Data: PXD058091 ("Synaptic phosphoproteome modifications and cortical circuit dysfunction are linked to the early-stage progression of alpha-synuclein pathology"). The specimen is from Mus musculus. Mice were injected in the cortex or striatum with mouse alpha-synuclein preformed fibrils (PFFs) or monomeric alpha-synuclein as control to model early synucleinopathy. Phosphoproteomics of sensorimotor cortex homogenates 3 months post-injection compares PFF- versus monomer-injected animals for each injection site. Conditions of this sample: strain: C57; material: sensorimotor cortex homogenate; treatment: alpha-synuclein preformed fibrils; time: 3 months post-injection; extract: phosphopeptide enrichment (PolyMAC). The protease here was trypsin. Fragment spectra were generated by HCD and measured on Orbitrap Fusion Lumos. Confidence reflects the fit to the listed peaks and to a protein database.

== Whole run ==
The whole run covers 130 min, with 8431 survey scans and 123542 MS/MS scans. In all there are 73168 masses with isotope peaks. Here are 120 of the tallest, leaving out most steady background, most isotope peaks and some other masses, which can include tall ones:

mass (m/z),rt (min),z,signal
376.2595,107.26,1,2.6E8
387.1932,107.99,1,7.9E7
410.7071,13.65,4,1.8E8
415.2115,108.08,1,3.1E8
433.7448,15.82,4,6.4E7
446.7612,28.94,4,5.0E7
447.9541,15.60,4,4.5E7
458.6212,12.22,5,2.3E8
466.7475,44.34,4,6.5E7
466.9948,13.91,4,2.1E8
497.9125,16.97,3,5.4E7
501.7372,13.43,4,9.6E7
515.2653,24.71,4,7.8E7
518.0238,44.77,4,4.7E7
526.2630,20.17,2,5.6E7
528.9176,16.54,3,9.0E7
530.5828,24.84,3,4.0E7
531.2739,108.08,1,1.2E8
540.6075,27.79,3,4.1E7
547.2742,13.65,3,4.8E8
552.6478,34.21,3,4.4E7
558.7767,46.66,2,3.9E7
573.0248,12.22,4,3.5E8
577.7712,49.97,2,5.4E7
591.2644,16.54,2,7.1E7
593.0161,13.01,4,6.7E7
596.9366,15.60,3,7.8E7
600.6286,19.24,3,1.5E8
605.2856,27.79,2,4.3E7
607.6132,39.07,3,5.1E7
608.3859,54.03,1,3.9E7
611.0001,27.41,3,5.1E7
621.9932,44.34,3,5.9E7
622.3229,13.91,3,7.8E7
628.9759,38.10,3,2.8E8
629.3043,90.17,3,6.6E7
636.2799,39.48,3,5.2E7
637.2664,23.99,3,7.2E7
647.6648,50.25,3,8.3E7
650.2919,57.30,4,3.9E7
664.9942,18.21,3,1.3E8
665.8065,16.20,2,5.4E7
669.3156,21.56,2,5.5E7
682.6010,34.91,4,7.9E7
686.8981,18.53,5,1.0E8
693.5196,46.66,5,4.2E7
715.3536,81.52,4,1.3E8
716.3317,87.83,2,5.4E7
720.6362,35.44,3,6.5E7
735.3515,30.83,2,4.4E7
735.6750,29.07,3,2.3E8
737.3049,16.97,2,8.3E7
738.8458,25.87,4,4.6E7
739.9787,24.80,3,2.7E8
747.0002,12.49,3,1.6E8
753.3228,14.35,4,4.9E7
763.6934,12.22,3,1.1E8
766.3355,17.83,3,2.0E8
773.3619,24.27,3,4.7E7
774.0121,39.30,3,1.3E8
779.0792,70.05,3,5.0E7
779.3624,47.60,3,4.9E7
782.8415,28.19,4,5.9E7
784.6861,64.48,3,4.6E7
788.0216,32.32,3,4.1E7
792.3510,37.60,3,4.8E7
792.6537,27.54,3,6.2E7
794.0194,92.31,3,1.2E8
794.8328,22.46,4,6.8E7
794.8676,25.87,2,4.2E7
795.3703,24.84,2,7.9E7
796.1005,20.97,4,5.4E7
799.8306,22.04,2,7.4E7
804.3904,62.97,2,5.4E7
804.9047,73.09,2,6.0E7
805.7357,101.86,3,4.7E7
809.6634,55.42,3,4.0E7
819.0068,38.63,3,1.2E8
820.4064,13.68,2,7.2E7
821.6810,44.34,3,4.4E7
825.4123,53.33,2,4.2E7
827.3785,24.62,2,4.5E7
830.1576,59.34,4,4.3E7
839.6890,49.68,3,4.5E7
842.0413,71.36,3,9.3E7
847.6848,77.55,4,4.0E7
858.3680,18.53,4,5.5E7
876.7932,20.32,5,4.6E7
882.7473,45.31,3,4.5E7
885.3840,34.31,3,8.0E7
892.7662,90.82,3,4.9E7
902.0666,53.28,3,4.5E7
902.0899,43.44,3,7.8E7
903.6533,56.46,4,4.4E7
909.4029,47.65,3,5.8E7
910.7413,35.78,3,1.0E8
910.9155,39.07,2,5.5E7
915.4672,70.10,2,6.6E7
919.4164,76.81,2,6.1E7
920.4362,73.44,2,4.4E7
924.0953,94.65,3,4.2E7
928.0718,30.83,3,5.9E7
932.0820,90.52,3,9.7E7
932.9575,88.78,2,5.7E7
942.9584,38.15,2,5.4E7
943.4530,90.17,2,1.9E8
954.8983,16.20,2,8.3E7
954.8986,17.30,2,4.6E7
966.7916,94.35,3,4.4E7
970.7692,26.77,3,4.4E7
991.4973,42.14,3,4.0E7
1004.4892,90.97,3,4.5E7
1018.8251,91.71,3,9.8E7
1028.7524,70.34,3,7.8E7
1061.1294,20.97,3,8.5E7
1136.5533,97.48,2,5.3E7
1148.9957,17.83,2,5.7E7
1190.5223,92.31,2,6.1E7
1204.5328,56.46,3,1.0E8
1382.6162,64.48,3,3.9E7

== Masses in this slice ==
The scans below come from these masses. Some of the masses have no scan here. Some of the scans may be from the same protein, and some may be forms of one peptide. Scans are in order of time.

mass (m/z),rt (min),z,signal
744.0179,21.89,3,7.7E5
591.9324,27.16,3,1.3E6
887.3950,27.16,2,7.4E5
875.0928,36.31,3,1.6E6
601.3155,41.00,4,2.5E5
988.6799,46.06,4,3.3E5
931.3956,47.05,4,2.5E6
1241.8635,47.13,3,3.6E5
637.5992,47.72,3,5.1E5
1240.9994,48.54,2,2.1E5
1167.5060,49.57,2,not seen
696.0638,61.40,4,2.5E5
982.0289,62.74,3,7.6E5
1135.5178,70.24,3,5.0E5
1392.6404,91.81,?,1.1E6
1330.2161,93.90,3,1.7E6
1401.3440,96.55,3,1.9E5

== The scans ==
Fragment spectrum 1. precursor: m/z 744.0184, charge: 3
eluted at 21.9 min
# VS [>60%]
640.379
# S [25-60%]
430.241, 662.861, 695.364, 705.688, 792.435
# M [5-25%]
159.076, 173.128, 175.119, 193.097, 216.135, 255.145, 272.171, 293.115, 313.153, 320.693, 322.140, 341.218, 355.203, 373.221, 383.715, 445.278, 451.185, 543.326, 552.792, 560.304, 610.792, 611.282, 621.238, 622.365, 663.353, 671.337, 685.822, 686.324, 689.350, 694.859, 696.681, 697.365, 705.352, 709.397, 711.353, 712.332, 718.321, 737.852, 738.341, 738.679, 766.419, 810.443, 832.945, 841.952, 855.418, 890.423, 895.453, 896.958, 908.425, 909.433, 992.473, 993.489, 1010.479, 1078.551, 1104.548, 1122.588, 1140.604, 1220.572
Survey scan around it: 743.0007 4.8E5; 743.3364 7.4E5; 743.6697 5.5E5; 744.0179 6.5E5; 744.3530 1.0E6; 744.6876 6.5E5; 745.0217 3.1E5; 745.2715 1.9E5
Fragment annotation:
175.119  y1 +R
272.171  y2 +P
373.221  y3 +T
430.241  y4 +G
543.326  y5 +L
640.379  y6 +P
320.693  y6++
908.425  y8 +TS(ph)
1220.572  y11 +PSQ
610.792  y11++
159.076  b2 +TG
322.140  b3 +Y
451.185  b4 +E
895.453  b8
1010.479  b9 +D
712.332  b13++
255.145  y2-NH3
622.365  y6-H2O
709.397  y7-H3PO4
810.443  y8-H3PO4
1122.588  y11-H3PO4
992.473  b9-H2O
711.353  p-H3PO4+++
738.341  p-NH3+++
216.135  int SK
293.115  int YE
313.153  int PSQ
445.278  int TSKK
738.679  p-NH3+++ 13C
Leading candidate: TGYETSKKDPSQTS(ph)PLGTPR [secure]

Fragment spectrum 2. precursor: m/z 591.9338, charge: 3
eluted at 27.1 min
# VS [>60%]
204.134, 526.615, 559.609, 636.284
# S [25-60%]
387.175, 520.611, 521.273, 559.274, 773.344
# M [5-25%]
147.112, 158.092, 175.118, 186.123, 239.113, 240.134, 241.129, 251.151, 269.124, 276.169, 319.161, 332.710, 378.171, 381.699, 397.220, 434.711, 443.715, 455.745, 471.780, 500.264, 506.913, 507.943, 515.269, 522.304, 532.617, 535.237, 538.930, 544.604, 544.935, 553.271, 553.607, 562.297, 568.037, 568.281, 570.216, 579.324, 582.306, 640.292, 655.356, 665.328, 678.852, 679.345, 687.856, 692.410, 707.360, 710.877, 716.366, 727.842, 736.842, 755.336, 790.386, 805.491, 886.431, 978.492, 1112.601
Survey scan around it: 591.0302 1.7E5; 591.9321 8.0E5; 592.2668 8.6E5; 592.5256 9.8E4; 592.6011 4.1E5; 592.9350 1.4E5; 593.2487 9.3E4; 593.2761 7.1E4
Fragment annotation:
147.112  y1 +K
204.134  y2 +G
319.161  y3 +D
535.237  y5 +SE
636.284  y6 +T
773.344  y7 +H
387.175  y7++
886.431  y8 +I
443.715  y8++
500.264  y9++ +I
1112.601  y10 +I
640.292  y11++ +S(ph)
186.123  y2-H2O
755.336  y7-H2O
378.171  y7-H2O++
434.711  y8-H2O++
655.356  y12-H3PO4++
269.124  b3-H3PO4
397.220  b4-H3PO4
790.386  b7-H3PO4
736.842  b13-H3PO4++
559.274  p-H3PO4+++
239.113  int HT
251.151  int IH
559.609  p-H3PO4+++ 13C
Leading candidate: GT(ph)QKS(ph)IIIHTSEDGK [secure]

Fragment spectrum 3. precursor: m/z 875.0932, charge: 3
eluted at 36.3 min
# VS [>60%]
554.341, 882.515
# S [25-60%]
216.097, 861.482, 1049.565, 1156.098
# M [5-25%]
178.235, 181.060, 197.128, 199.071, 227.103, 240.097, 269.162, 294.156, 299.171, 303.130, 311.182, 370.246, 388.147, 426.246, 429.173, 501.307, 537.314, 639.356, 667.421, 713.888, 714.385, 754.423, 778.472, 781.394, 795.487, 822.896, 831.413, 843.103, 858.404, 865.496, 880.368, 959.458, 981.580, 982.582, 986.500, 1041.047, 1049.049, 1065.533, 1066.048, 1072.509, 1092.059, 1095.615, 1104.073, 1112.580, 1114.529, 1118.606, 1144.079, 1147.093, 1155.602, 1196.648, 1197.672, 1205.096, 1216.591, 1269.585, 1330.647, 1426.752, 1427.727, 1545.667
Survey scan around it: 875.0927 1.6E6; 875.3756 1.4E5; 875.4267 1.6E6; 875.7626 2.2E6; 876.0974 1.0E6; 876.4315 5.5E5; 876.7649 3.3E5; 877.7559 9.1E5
Fragment annotation:
554.341  y5
667.421  y6 +L
795.487  y7 +Q
882.515  y8 +S
981.580  y9 +V
1095.615  y10 +N
1049.049  y18++
216.097  b2 +SQ
303.130  b3 +S
537.314  y5-NH3
269.162  y5-NH3++
865.496  y8-NH3
1155.602  y21-H3PO4++
199.071  b2-NH3
429.173  b5-H3PO4
781.394  b8-H3PO4
1072.509  b10-H3PO4
197.128  int PV
311.182  int PGR
982.582  y9 13C
Leading candidate: SQSGS(ph)PVRYQQETNVSQLPGRPK [probable]

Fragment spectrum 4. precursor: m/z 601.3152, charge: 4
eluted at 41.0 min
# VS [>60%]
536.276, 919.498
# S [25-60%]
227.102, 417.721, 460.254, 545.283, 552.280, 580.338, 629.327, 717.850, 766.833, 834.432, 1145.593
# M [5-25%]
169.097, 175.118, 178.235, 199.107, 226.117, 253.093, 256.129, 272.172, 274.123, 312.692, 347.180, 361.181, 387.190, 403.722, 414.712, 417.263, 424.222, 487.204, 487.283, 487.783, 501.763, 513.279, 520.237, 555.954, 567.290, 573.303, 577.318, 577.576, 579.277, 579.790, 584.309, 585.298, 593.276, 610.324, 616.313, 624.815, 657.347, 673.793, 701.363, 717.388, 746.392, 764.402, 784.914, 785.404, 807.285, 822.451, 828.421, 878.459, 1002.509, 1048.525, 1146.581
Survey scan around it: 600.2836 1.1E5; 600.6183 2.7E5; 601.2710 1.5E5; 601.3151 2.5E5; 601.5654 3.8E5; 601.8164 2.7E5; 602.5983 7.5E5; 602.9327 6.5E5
Fragment annotation:
822.451  y7
919.498  y8 +P
460.254  y8++
1048.525  y9 +E
1145.593  y10 +P
573.303  y10++
657.347  y12++ +PA
784.914  y15++ +PAS
361.181  b5++
834.432  b6 +L
417.721  b6++
1002.509  b8 +PA
501.763  b8++
545.283  b9++ +S
629.327  b11++ +PA
417.263  b7-H3PO4++
536.276  b9-H2O++
585.298  b10-NH3++
580.338  b11-H3PO4++
169.097  int PA
199.107  int PE-CO
227.102  int PE
256.129  int PAS
424.222  int PASPA
579.277  int PAPEPS
Leading candidate: RRS(ph)LQLPASPAPEPSTRPAYK [probable]

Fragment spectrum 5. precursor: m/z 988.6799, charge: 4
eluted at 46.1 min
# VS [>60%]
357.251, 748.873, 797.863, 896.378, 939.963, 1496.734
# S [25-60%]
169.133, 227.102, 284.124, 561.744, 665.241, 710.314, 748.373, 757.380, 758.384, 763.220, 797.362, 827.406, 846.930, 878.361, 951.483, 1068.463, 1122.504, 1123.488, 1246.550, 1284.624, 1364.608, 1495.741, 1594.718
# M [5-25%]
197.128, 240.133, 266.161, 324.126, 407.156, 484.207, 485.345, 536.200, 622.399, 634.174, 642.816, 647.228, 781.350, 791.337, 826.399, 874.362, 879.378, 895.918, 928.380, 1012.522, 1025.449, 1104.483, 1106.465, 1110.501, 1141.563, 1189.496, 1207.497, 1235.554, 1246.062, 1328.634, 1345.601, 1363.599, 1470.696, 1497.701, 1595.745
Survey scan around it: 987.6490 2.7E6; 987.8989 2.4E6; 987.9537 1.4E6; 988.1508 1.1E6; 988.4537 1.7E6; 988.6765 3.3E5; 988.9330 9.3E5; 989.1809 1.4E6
Fragment annotation:
357.251  y3 +PLK
485.345  y4 +K
622.399  y5 +H
710.314  b6
781.350  b7 +A
896.378  b8 +D
561.744  b10++ +PE
1235.554  b11 +I
1363.599  b12 +Q
1068.463  b19++
1284.624  y11-H2O
642.816  y11-H2O++
1470.696  y13-H2O
1246.062  y22-H3PO4++
240.133  b2-H2O
484.207  b4-H2O
878.361  b8-H2O
1345.601  b12-H2O
284.124  int ADP
1364.608  b12 13C
Leading candidate: EKEDAHADPEIQPMKEDDGT(ph)FGEYSDAEDHKPLK [probable]

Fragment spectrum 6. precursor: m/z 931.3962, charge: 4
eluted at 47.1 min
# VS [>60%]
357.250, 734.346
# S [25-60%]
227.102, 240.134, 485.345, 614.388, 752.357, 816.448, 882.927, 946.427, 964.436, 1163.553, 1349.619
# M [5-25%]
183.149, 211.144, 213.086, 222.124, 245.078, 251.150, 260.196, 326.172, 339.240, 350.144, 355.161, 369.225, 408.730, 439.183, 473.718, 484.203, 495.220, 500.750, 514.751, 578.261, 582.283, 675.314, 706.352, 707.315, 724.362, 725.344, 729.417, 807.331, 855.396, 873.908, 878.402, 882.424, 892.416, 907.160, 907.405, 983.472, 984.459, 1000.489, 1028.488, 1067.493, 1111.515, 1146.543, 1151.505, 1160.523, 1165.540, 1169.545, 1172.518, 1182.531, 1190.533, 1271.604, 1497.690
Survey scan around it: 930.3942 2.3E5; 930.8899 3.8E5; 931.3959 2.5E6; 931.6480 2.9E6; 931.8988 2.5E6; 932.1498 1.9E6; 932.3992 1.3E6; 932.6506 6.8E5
Fragment annotation:
260.196  y2 +LK
357.250  y3 +P
485.345  y4 +K
614.388  y5 +E
729.417  y6 +D
816.448  y7 +S
408.730  y7++
752.357  b6
964.436  b8 +PD
1190.533  b10 +PE
339.240  y3-H2O
1000.489  y9-H3PO4
500.750  y9-H3PO4++
1163.553  y10-H3PO4
582.283  y10-H3PO4++
1349.619  y12-H3PO4
675.314  y12-H3PO4++
240.134  b2-H2O
484.203  b4-H2O
734.346  b6-H2O
946.427  b8-H2O
473.718  b8-H2O++
1172.518  b10-H2O
1271.604  b11-H2O
1182.531  b21-H3PO4++
724.362  a6
183.149  int PL-CO
211.144  int PL
213.086  int PD
227.102  int PE
245.078  int ED
251.150  int LH
326.172  int PEV
350.144  int HPD
439.183  int PDPE
495.220  int EDLH
Leading candidate: EKEDLHPDPEVQS(ph)AKDETFGEYS(ph)DSDEKPLK [favoured]; alternatively EKEDLHPDPEVQSAKDET(ph)FGEYS(ph)DSDEKPLK [outside chance]

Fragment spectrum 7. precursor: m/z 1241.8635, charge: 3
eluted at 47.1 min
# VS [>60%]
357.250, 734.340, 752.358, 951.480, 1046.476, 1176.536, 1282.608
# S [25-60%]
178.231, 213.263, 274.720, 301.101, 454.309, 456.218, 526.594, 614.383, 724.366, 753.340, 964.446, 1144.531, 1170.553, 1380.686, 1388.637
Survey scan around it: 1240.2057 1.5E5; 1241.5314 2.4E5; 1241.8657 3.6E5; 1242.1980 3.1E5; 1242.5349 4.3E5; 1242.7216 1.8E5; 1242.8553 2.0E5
Fragment annotation:
357.250  y3 +PLK
614.383  y5 +EK
752.358  b6
964.446  b8 +PD
734.340  b6-H2O
724.366  a6
Leading candidate: EKEDLHPDPEVQSAKDETFGEYS(ph)DS(ph)DEKPLK selected as M+1 [outside chance]; alternatively EKEDLHPDPEVQS(ph)AKDETFGEYS(ph)DSDEKPLK selected as M+1 [outside chance]; alternatively EKEDLHPDPEVQSAKDETFGEY(ph)S(ph)DSDEKPLK selected as M+1 [outside chance]; alternatively EKEDLHPDPEVQS(ph)AKDETFGEYSDS(ph)DEKPLK selected as M+1 [outside chance]

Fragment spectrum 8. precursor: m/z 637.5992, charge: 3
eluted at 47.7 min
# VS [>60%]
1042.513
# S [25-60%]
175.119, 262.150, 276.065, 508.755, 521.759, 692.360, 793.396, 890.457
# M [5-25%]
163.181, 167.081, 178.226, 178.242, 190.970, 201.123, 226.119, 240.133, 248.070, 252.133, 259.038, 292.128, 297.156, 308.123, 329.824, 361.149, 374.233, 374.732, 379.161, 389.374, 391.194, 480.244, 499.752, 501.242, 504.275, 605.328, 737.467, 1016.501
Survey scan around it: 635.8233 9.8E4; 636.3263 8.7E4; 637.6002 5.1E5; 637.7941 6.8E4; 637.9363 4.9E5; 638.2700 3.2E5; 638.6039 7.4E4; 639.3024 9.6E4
Fragment annotation:
175.119  y1 +R
262.150  y2 +S
391.194  y3 +E
504.275  y4 +L
605.328  y5 +T
692.360  y6 +S
793.396  y7 +T
890.457  y8 +P
276.065  b2 +DC(cam)
480.244  y9-H3PO4++
248.070  a2
292.128  int YGA
308.123  int SYG
379.161  int SYGA
Leading candidate: DC(cam)SYGAVTS(ph)PTSTLESR [probable]

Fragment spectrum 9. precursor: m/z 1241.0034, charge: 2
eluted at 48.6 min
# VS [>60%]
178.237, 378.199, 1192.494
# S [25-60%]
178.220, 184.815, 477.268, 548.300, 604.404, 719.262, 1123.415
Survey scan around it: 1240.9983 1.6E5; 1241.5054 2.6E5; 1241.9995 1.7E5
Fragment annotation:
378.199  y4
477.268  y5 +V
548.300  y6 +A
Leading candidate: S(ph)KFDSDEEDEDAENLEAVSSGK [uncertain]; alternatively SKFDS(ph)DEEDEDAENLEAVSSGK [outside chance]

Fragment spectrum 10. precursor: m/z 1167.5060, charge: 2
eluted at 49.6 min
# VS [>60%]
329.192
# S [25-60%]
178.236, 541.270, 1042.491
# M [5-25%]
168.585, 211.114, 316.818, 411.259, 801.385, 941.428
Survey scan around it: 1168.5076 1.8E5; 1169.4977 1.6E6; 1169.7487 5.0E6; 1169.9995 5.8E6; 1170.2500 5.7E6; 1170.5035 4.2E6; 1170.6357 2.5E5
Fragment annotation:
329.192  y3 +GPR
541.270  y5 +PD
801.385  y7 +PY
1042.491  y10 +PGS
Leading candidate: ANGLPSGPETAS(ph)EPGSPYPDGPR selected as M+1 [outside chance]; alternatively ANGLPSGPET(ph)ASEPGSPYPDGPR selected as M+1 [outside chance]; alternatively ANGLPS(ph)GPETASEPGSPYPDGPR selected as M+1 [outside chance]; alternatively AN(deam)GLPS(ph)GPETASEPGSPYPDGPR [outside chance]

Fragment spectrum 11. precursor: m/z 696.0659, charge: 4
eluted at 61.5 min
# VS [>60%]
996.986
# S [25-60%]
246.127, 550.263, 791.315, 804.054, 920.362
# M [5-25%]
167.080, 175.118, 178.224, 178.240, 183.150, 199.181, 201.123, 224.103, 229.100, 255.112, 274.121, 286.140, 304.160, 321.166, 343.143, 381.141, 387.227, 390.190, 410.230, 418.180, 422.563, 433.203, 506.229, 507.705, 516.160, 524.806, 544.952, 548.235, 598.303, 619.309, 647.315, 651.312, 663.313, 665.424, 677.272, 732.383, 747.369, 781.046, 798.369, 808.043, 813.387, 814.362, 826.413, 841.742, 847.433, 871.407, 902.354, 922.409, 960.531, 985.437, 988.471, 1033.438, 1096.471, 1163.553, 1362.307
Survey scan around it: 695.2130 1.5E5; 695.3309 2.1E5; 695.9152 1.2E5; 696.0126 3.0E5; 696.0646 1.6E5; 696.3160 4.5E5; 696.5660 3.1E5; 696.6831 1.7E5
Fragment annotation:
175.118  y1 +R
304.160  y2 +E
433.203  y3 +E
548.235  y4 +D
677.272  y5 +E
791.315  y6 +N
920.362  y7 +E
1033.438  y8 +L
996.986  y16++
781.046  y20+++
274.121  b2 +C(cam)L
902.354  y7-H2O
988.471  y16-NH3++
343.143  b3-H3PO4
246.127  a2
Leading candidate: C(cam)LS(ph)PGGHPVYRPAYLLENEDEER [secure]

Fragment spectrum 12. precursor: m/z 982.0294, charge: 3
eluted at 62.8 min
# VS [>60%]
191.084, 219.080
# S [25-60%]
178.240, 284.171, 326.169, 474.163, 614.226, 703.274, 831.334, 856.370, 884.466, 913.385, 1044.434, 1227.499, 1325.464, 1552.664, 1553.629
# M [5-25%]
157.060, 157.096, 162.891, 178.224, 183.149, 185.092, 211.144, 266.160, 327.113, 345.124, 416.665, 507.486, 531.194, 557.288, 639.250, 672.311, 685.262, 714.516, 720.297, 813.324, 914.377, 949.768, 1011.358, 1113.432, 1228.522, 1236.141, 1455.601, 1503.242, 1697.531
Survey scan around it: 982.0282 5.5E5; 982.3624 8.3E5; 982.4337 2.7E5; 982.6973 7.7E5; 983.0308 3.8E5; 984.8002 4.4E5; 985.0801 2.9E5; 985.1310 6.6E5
Fragment annotation:
284.171  y2 +HK
557.288  y4 +C(cam)L
672.311  y5 +D
1011.358  y8 +GDS(ph)
219.080  b2 +SM
266.160  y2-H2O
913.385  y8-H3PO4
1325.464  y11-H3PO4
191.084  a2
326.169  int PLD
327.113  int PSC(cam)-H2O
345.124  int PSC(cam)
474.163  int PSC(cam)E
Leading candidate: SMFPSC(cam)EGTAQPLDNS(ph)MGDS(ph)DC(cam)LHK [uncertain]; alternatively SMFPS(ph)C(cam)EGTAQPLDNSMGDS(ph)DC(cam)LHK [outside chance]; alternatively SMFPSC(cam)EGT(ph)AQPLDNSMGDS(ph)DC(cam)LHK [outside chance]

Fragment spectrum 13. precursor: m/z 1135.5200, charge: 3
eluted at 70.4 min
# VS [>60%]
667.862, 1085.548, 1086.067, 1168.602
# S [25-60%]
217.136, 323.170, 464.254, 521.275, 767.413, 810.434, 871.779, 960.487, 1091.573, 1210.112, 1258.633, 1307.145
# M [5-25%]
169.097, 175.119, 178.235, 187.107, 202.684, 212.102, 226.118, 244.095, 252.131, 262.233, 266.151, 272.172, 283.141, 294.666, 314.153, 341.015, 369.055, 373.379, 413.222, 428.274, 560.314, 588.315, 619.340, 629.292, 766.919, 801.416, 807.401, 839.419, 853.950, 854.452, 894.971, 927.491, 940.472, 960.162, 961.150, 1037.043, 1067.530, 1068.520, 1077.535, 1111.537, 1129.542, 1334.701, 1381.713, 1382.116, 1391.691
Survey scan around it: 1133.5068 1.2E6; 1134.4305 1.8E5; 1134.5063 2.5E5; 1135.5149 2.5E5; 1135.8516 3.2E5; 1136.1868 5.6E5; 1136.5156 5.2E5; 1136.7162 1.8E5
Fragment annotation:
175.119  y1 +R
272.172  y2 +P
428.274  y3 +R
927.491  y8
464.254  y8++
521.275  y9++ +N
619.340  y11++ +PV
1334.701  y12 +P
667.862  y12++
766.919  y14++ +PT
810.434  y15++ +S
1037.043  y20++
1085.548  y21++ +P
801.416  y15-H2O++
1168.602  y23-H3PO4++
314.153  b3-H3PO4
413.222  b4-H3PO4
217.136  a2
Leading candidate: MLS(ph)VQC(cam)ATPS(ph)PPTSPASPTPPVNPLSSDRPR [uncertain]; alternatively MLSVQC(cam)AT(ph)PS(ph)PPTSPASPTPPVNPLSSDRPR [outside chance]

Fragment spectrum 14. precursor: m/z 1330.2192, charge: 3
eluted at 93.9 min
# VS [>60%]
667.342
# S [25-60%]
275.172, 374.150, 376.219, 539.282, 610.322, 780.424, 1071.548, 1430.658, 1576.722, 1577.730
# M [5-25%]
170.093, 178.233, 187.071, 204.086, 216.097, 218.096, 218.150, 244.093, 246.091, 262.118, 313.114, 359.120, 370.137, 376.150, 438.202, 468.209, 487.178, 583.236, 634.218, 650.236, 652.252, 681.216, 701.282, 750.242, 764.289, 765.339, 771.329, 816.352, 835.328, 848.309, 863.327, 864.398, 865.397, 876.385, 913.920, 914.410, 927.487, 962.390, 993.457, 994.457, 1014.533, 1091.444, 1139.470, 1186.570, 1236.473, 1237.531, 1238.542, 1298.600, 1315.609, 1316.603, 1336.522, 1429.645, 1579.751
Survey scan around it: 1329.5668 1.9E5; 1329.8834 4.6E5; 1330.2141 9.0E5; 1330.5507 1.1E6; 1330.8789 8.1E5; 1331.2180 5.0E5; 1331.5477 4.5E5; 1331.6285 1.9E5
Fragment annotation:
218.150  y2 +AK
275.172  y3 +G
376.219  y4 +T
539.282  y5 +Y
610.322  y6 +A
667.342  y7 +G
780.424  y8 +I
927.487  y9 +F
1014.533  y10 +S
1071.548  y11 +G
1186.570  y12 +D
1315.609  y13 +E
1429.645  y14 +N
1576.722  y15 +F
246.091  b2 +NM
374.150  b3 +Q
1298.600  y13-NH3
1236.473  b11-H3PO4
218.096  a2
187.071  int AD
216.097  int QS
244.093  int DQ
262.118  int FN
359.120  int NED
681.216  int PTES(ph)AD
1316.603  y13 13C
1430.658  y14 13C
1577.730  y15 13C
Leading candidate: NMQPTES(ph)ADS(ph)LVEYGEGDQSIFNEDGSFIGAYTGAK selected as M+1 [outside chance]; alternatively NMQPTES(ph)ADSLVEYGEGDQS(ph)IFNEDGSFIGAYTGAK selected as M+1 [outside chance]; alternatively NMQPTESADS(ph)LVEYGEGDQS(ph)IFNEDGSFIGAYTGAK selected as M+1 [outside chance]; alternatively NMQPT(ph)ESADS(ph)LVEYGEGDQSIFNEDGSFIGAYTGAK selected as M+1 [outside chance]

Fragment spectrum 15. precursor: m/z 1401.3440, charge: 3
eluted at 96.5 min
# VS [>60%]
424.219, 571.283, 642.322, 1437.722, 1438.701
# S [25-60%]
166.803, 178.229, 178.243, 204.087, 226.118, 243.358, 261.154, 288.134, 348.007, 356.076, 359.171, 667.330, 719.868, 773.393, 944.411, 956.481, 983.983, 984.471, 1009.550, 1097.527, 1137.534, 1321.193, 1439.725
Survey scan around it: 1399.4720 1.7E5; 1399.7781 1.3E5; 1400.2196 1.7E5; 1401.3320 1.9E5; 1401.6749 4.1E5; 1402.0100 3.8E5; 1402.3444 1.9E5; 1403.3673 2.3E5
Fragment annotation:
261.154  y2 +NK
424.219  y3 +Y
571.283  y4 +F
642.322  y5 +A
956.481  y8 +SNI
1437.722  y13
1438.701  y27++
288.134  b2 +TW
359.171  b3 +A
983.983  y18-H2O++
984.471  y18-NH3++
226.118  int PQ
Leading candidate: TWAVSSVDTVLS(ph)PTSPGNLPQPESFSPPSSISNIAFYNK [outside chance]; alternatively TWAVSSVDT(ph)VLSPTSPGNLPQPESFSPPSSISNIAFYNK [outside chance]; alternatively TWAVSSVDTVLSPTSPGNLPQPESFS(ph)PPSSISNIAFYNK [outside chance]; alternatively TWAVSS(ph)VDTVLSPTSPGNLPQPESFSPPSSISNIAFYNK [outside chance]

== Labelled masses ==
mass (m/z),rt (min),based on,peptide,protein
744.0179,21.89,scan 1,TGYETSKKDPSQTS(ph)PLGTPR,Plekha6
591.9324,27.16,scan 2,GT(ph)QKS(ph)IIIHTSEDGK,Cnr1
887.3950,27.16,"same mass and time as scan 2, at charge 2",GT(ph)QKS(ph)IIIHTSEDGK,Cnr1
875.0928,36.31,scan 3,SQSGS(ph)PVRYQQETNVSQLPGRPK,Tanc2
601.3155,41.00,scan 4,RRS(ph)LQLPASPAPEPSTRPAYK,Plekha6
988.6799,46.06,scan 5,EKEDAHADPEIQPMKEDDGT(ph)FGEYSDAEDHKPLK,Nrcam
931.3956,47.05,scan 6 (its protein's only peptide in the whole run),EKEDLHPDPEVQS(ph)AKDETFGEYS(ph)DSDEKPLK (site uncertain),Chl1 (rests on one peptide)
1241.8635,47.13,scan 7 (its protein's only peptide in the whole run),EKEDLHPDPEVQSAKDETFGEYS(ph)DS(ph)DEKPLK selected as M+1 (only a guess),"Chl1, if the peptide is right (rests on one peptide)"
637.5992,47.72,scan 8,DC(cam)SYGAVTS(ph)PTSTLESR,Tanc2
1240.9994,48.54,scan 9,S(ph)KFDSDEEDEDAENLEAVSSGK (only a guess),"Pnisr, if the peptide is right"
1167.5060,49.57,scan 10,ANGLPSGPETAS(ph)EPGSPYPDGPR selected as M+1 (only a guess),"Plekha6, if the peptide is right"
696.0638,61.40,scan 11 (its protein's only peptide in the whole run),C(cam)LS(ph)PGGHPVYRPAYLLENEDEER,Flad1 (rests on one peptide)
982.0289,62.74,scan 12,SMFPSC(cam)EGTAQPLDNS(ph)MGDS(ph)DC(cam)LHK (site uncertain),Cnr1
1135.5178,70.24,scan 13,MLS(ph)VQC(cam)ATPS(ph)PPTSPASPTPPVNPLSSDRPR (site uncertain),Plekha6
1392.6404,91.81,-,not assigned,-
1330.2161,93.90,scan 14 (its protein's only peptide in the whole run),NMQPTES(ph)ADS(ph)LVEYGEGDQSIFNEDGSFIGAYTGAK selected as M+1 (only a guess),"Chl1, if the peptide is right (rests on one peptide)"
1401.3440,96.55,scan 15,TWAVSSVDTVLS(ph)PTSPGNLPQPESFSPPSSISNIAFYNK (only a guess),"Tanc2, if the peptide is right"

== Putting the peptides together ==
- Scans 1, 4 and 13: 3 peptides of Pleckstrin homology domain-containing family A member 6 (Plekha6, Q7TQG1). These scans cover residues 851-870, 965-985 and 1133-1163 of its 1173 residues. Scan 10 may belong here too.
- Scans 2 and 12: 2 peptides of Cannabinoid receptor 1 (Cnr1, P47746). These scans cover residues 313-327 and 411-435 of its 473 residues.
- Scans 3 and 8: 2 peptides of Protein TANC2 (Tanc2, A2A690). These scans cover residues 161-177 and 1560-1582 of its 1994 residues. Scan 15 may belong here too.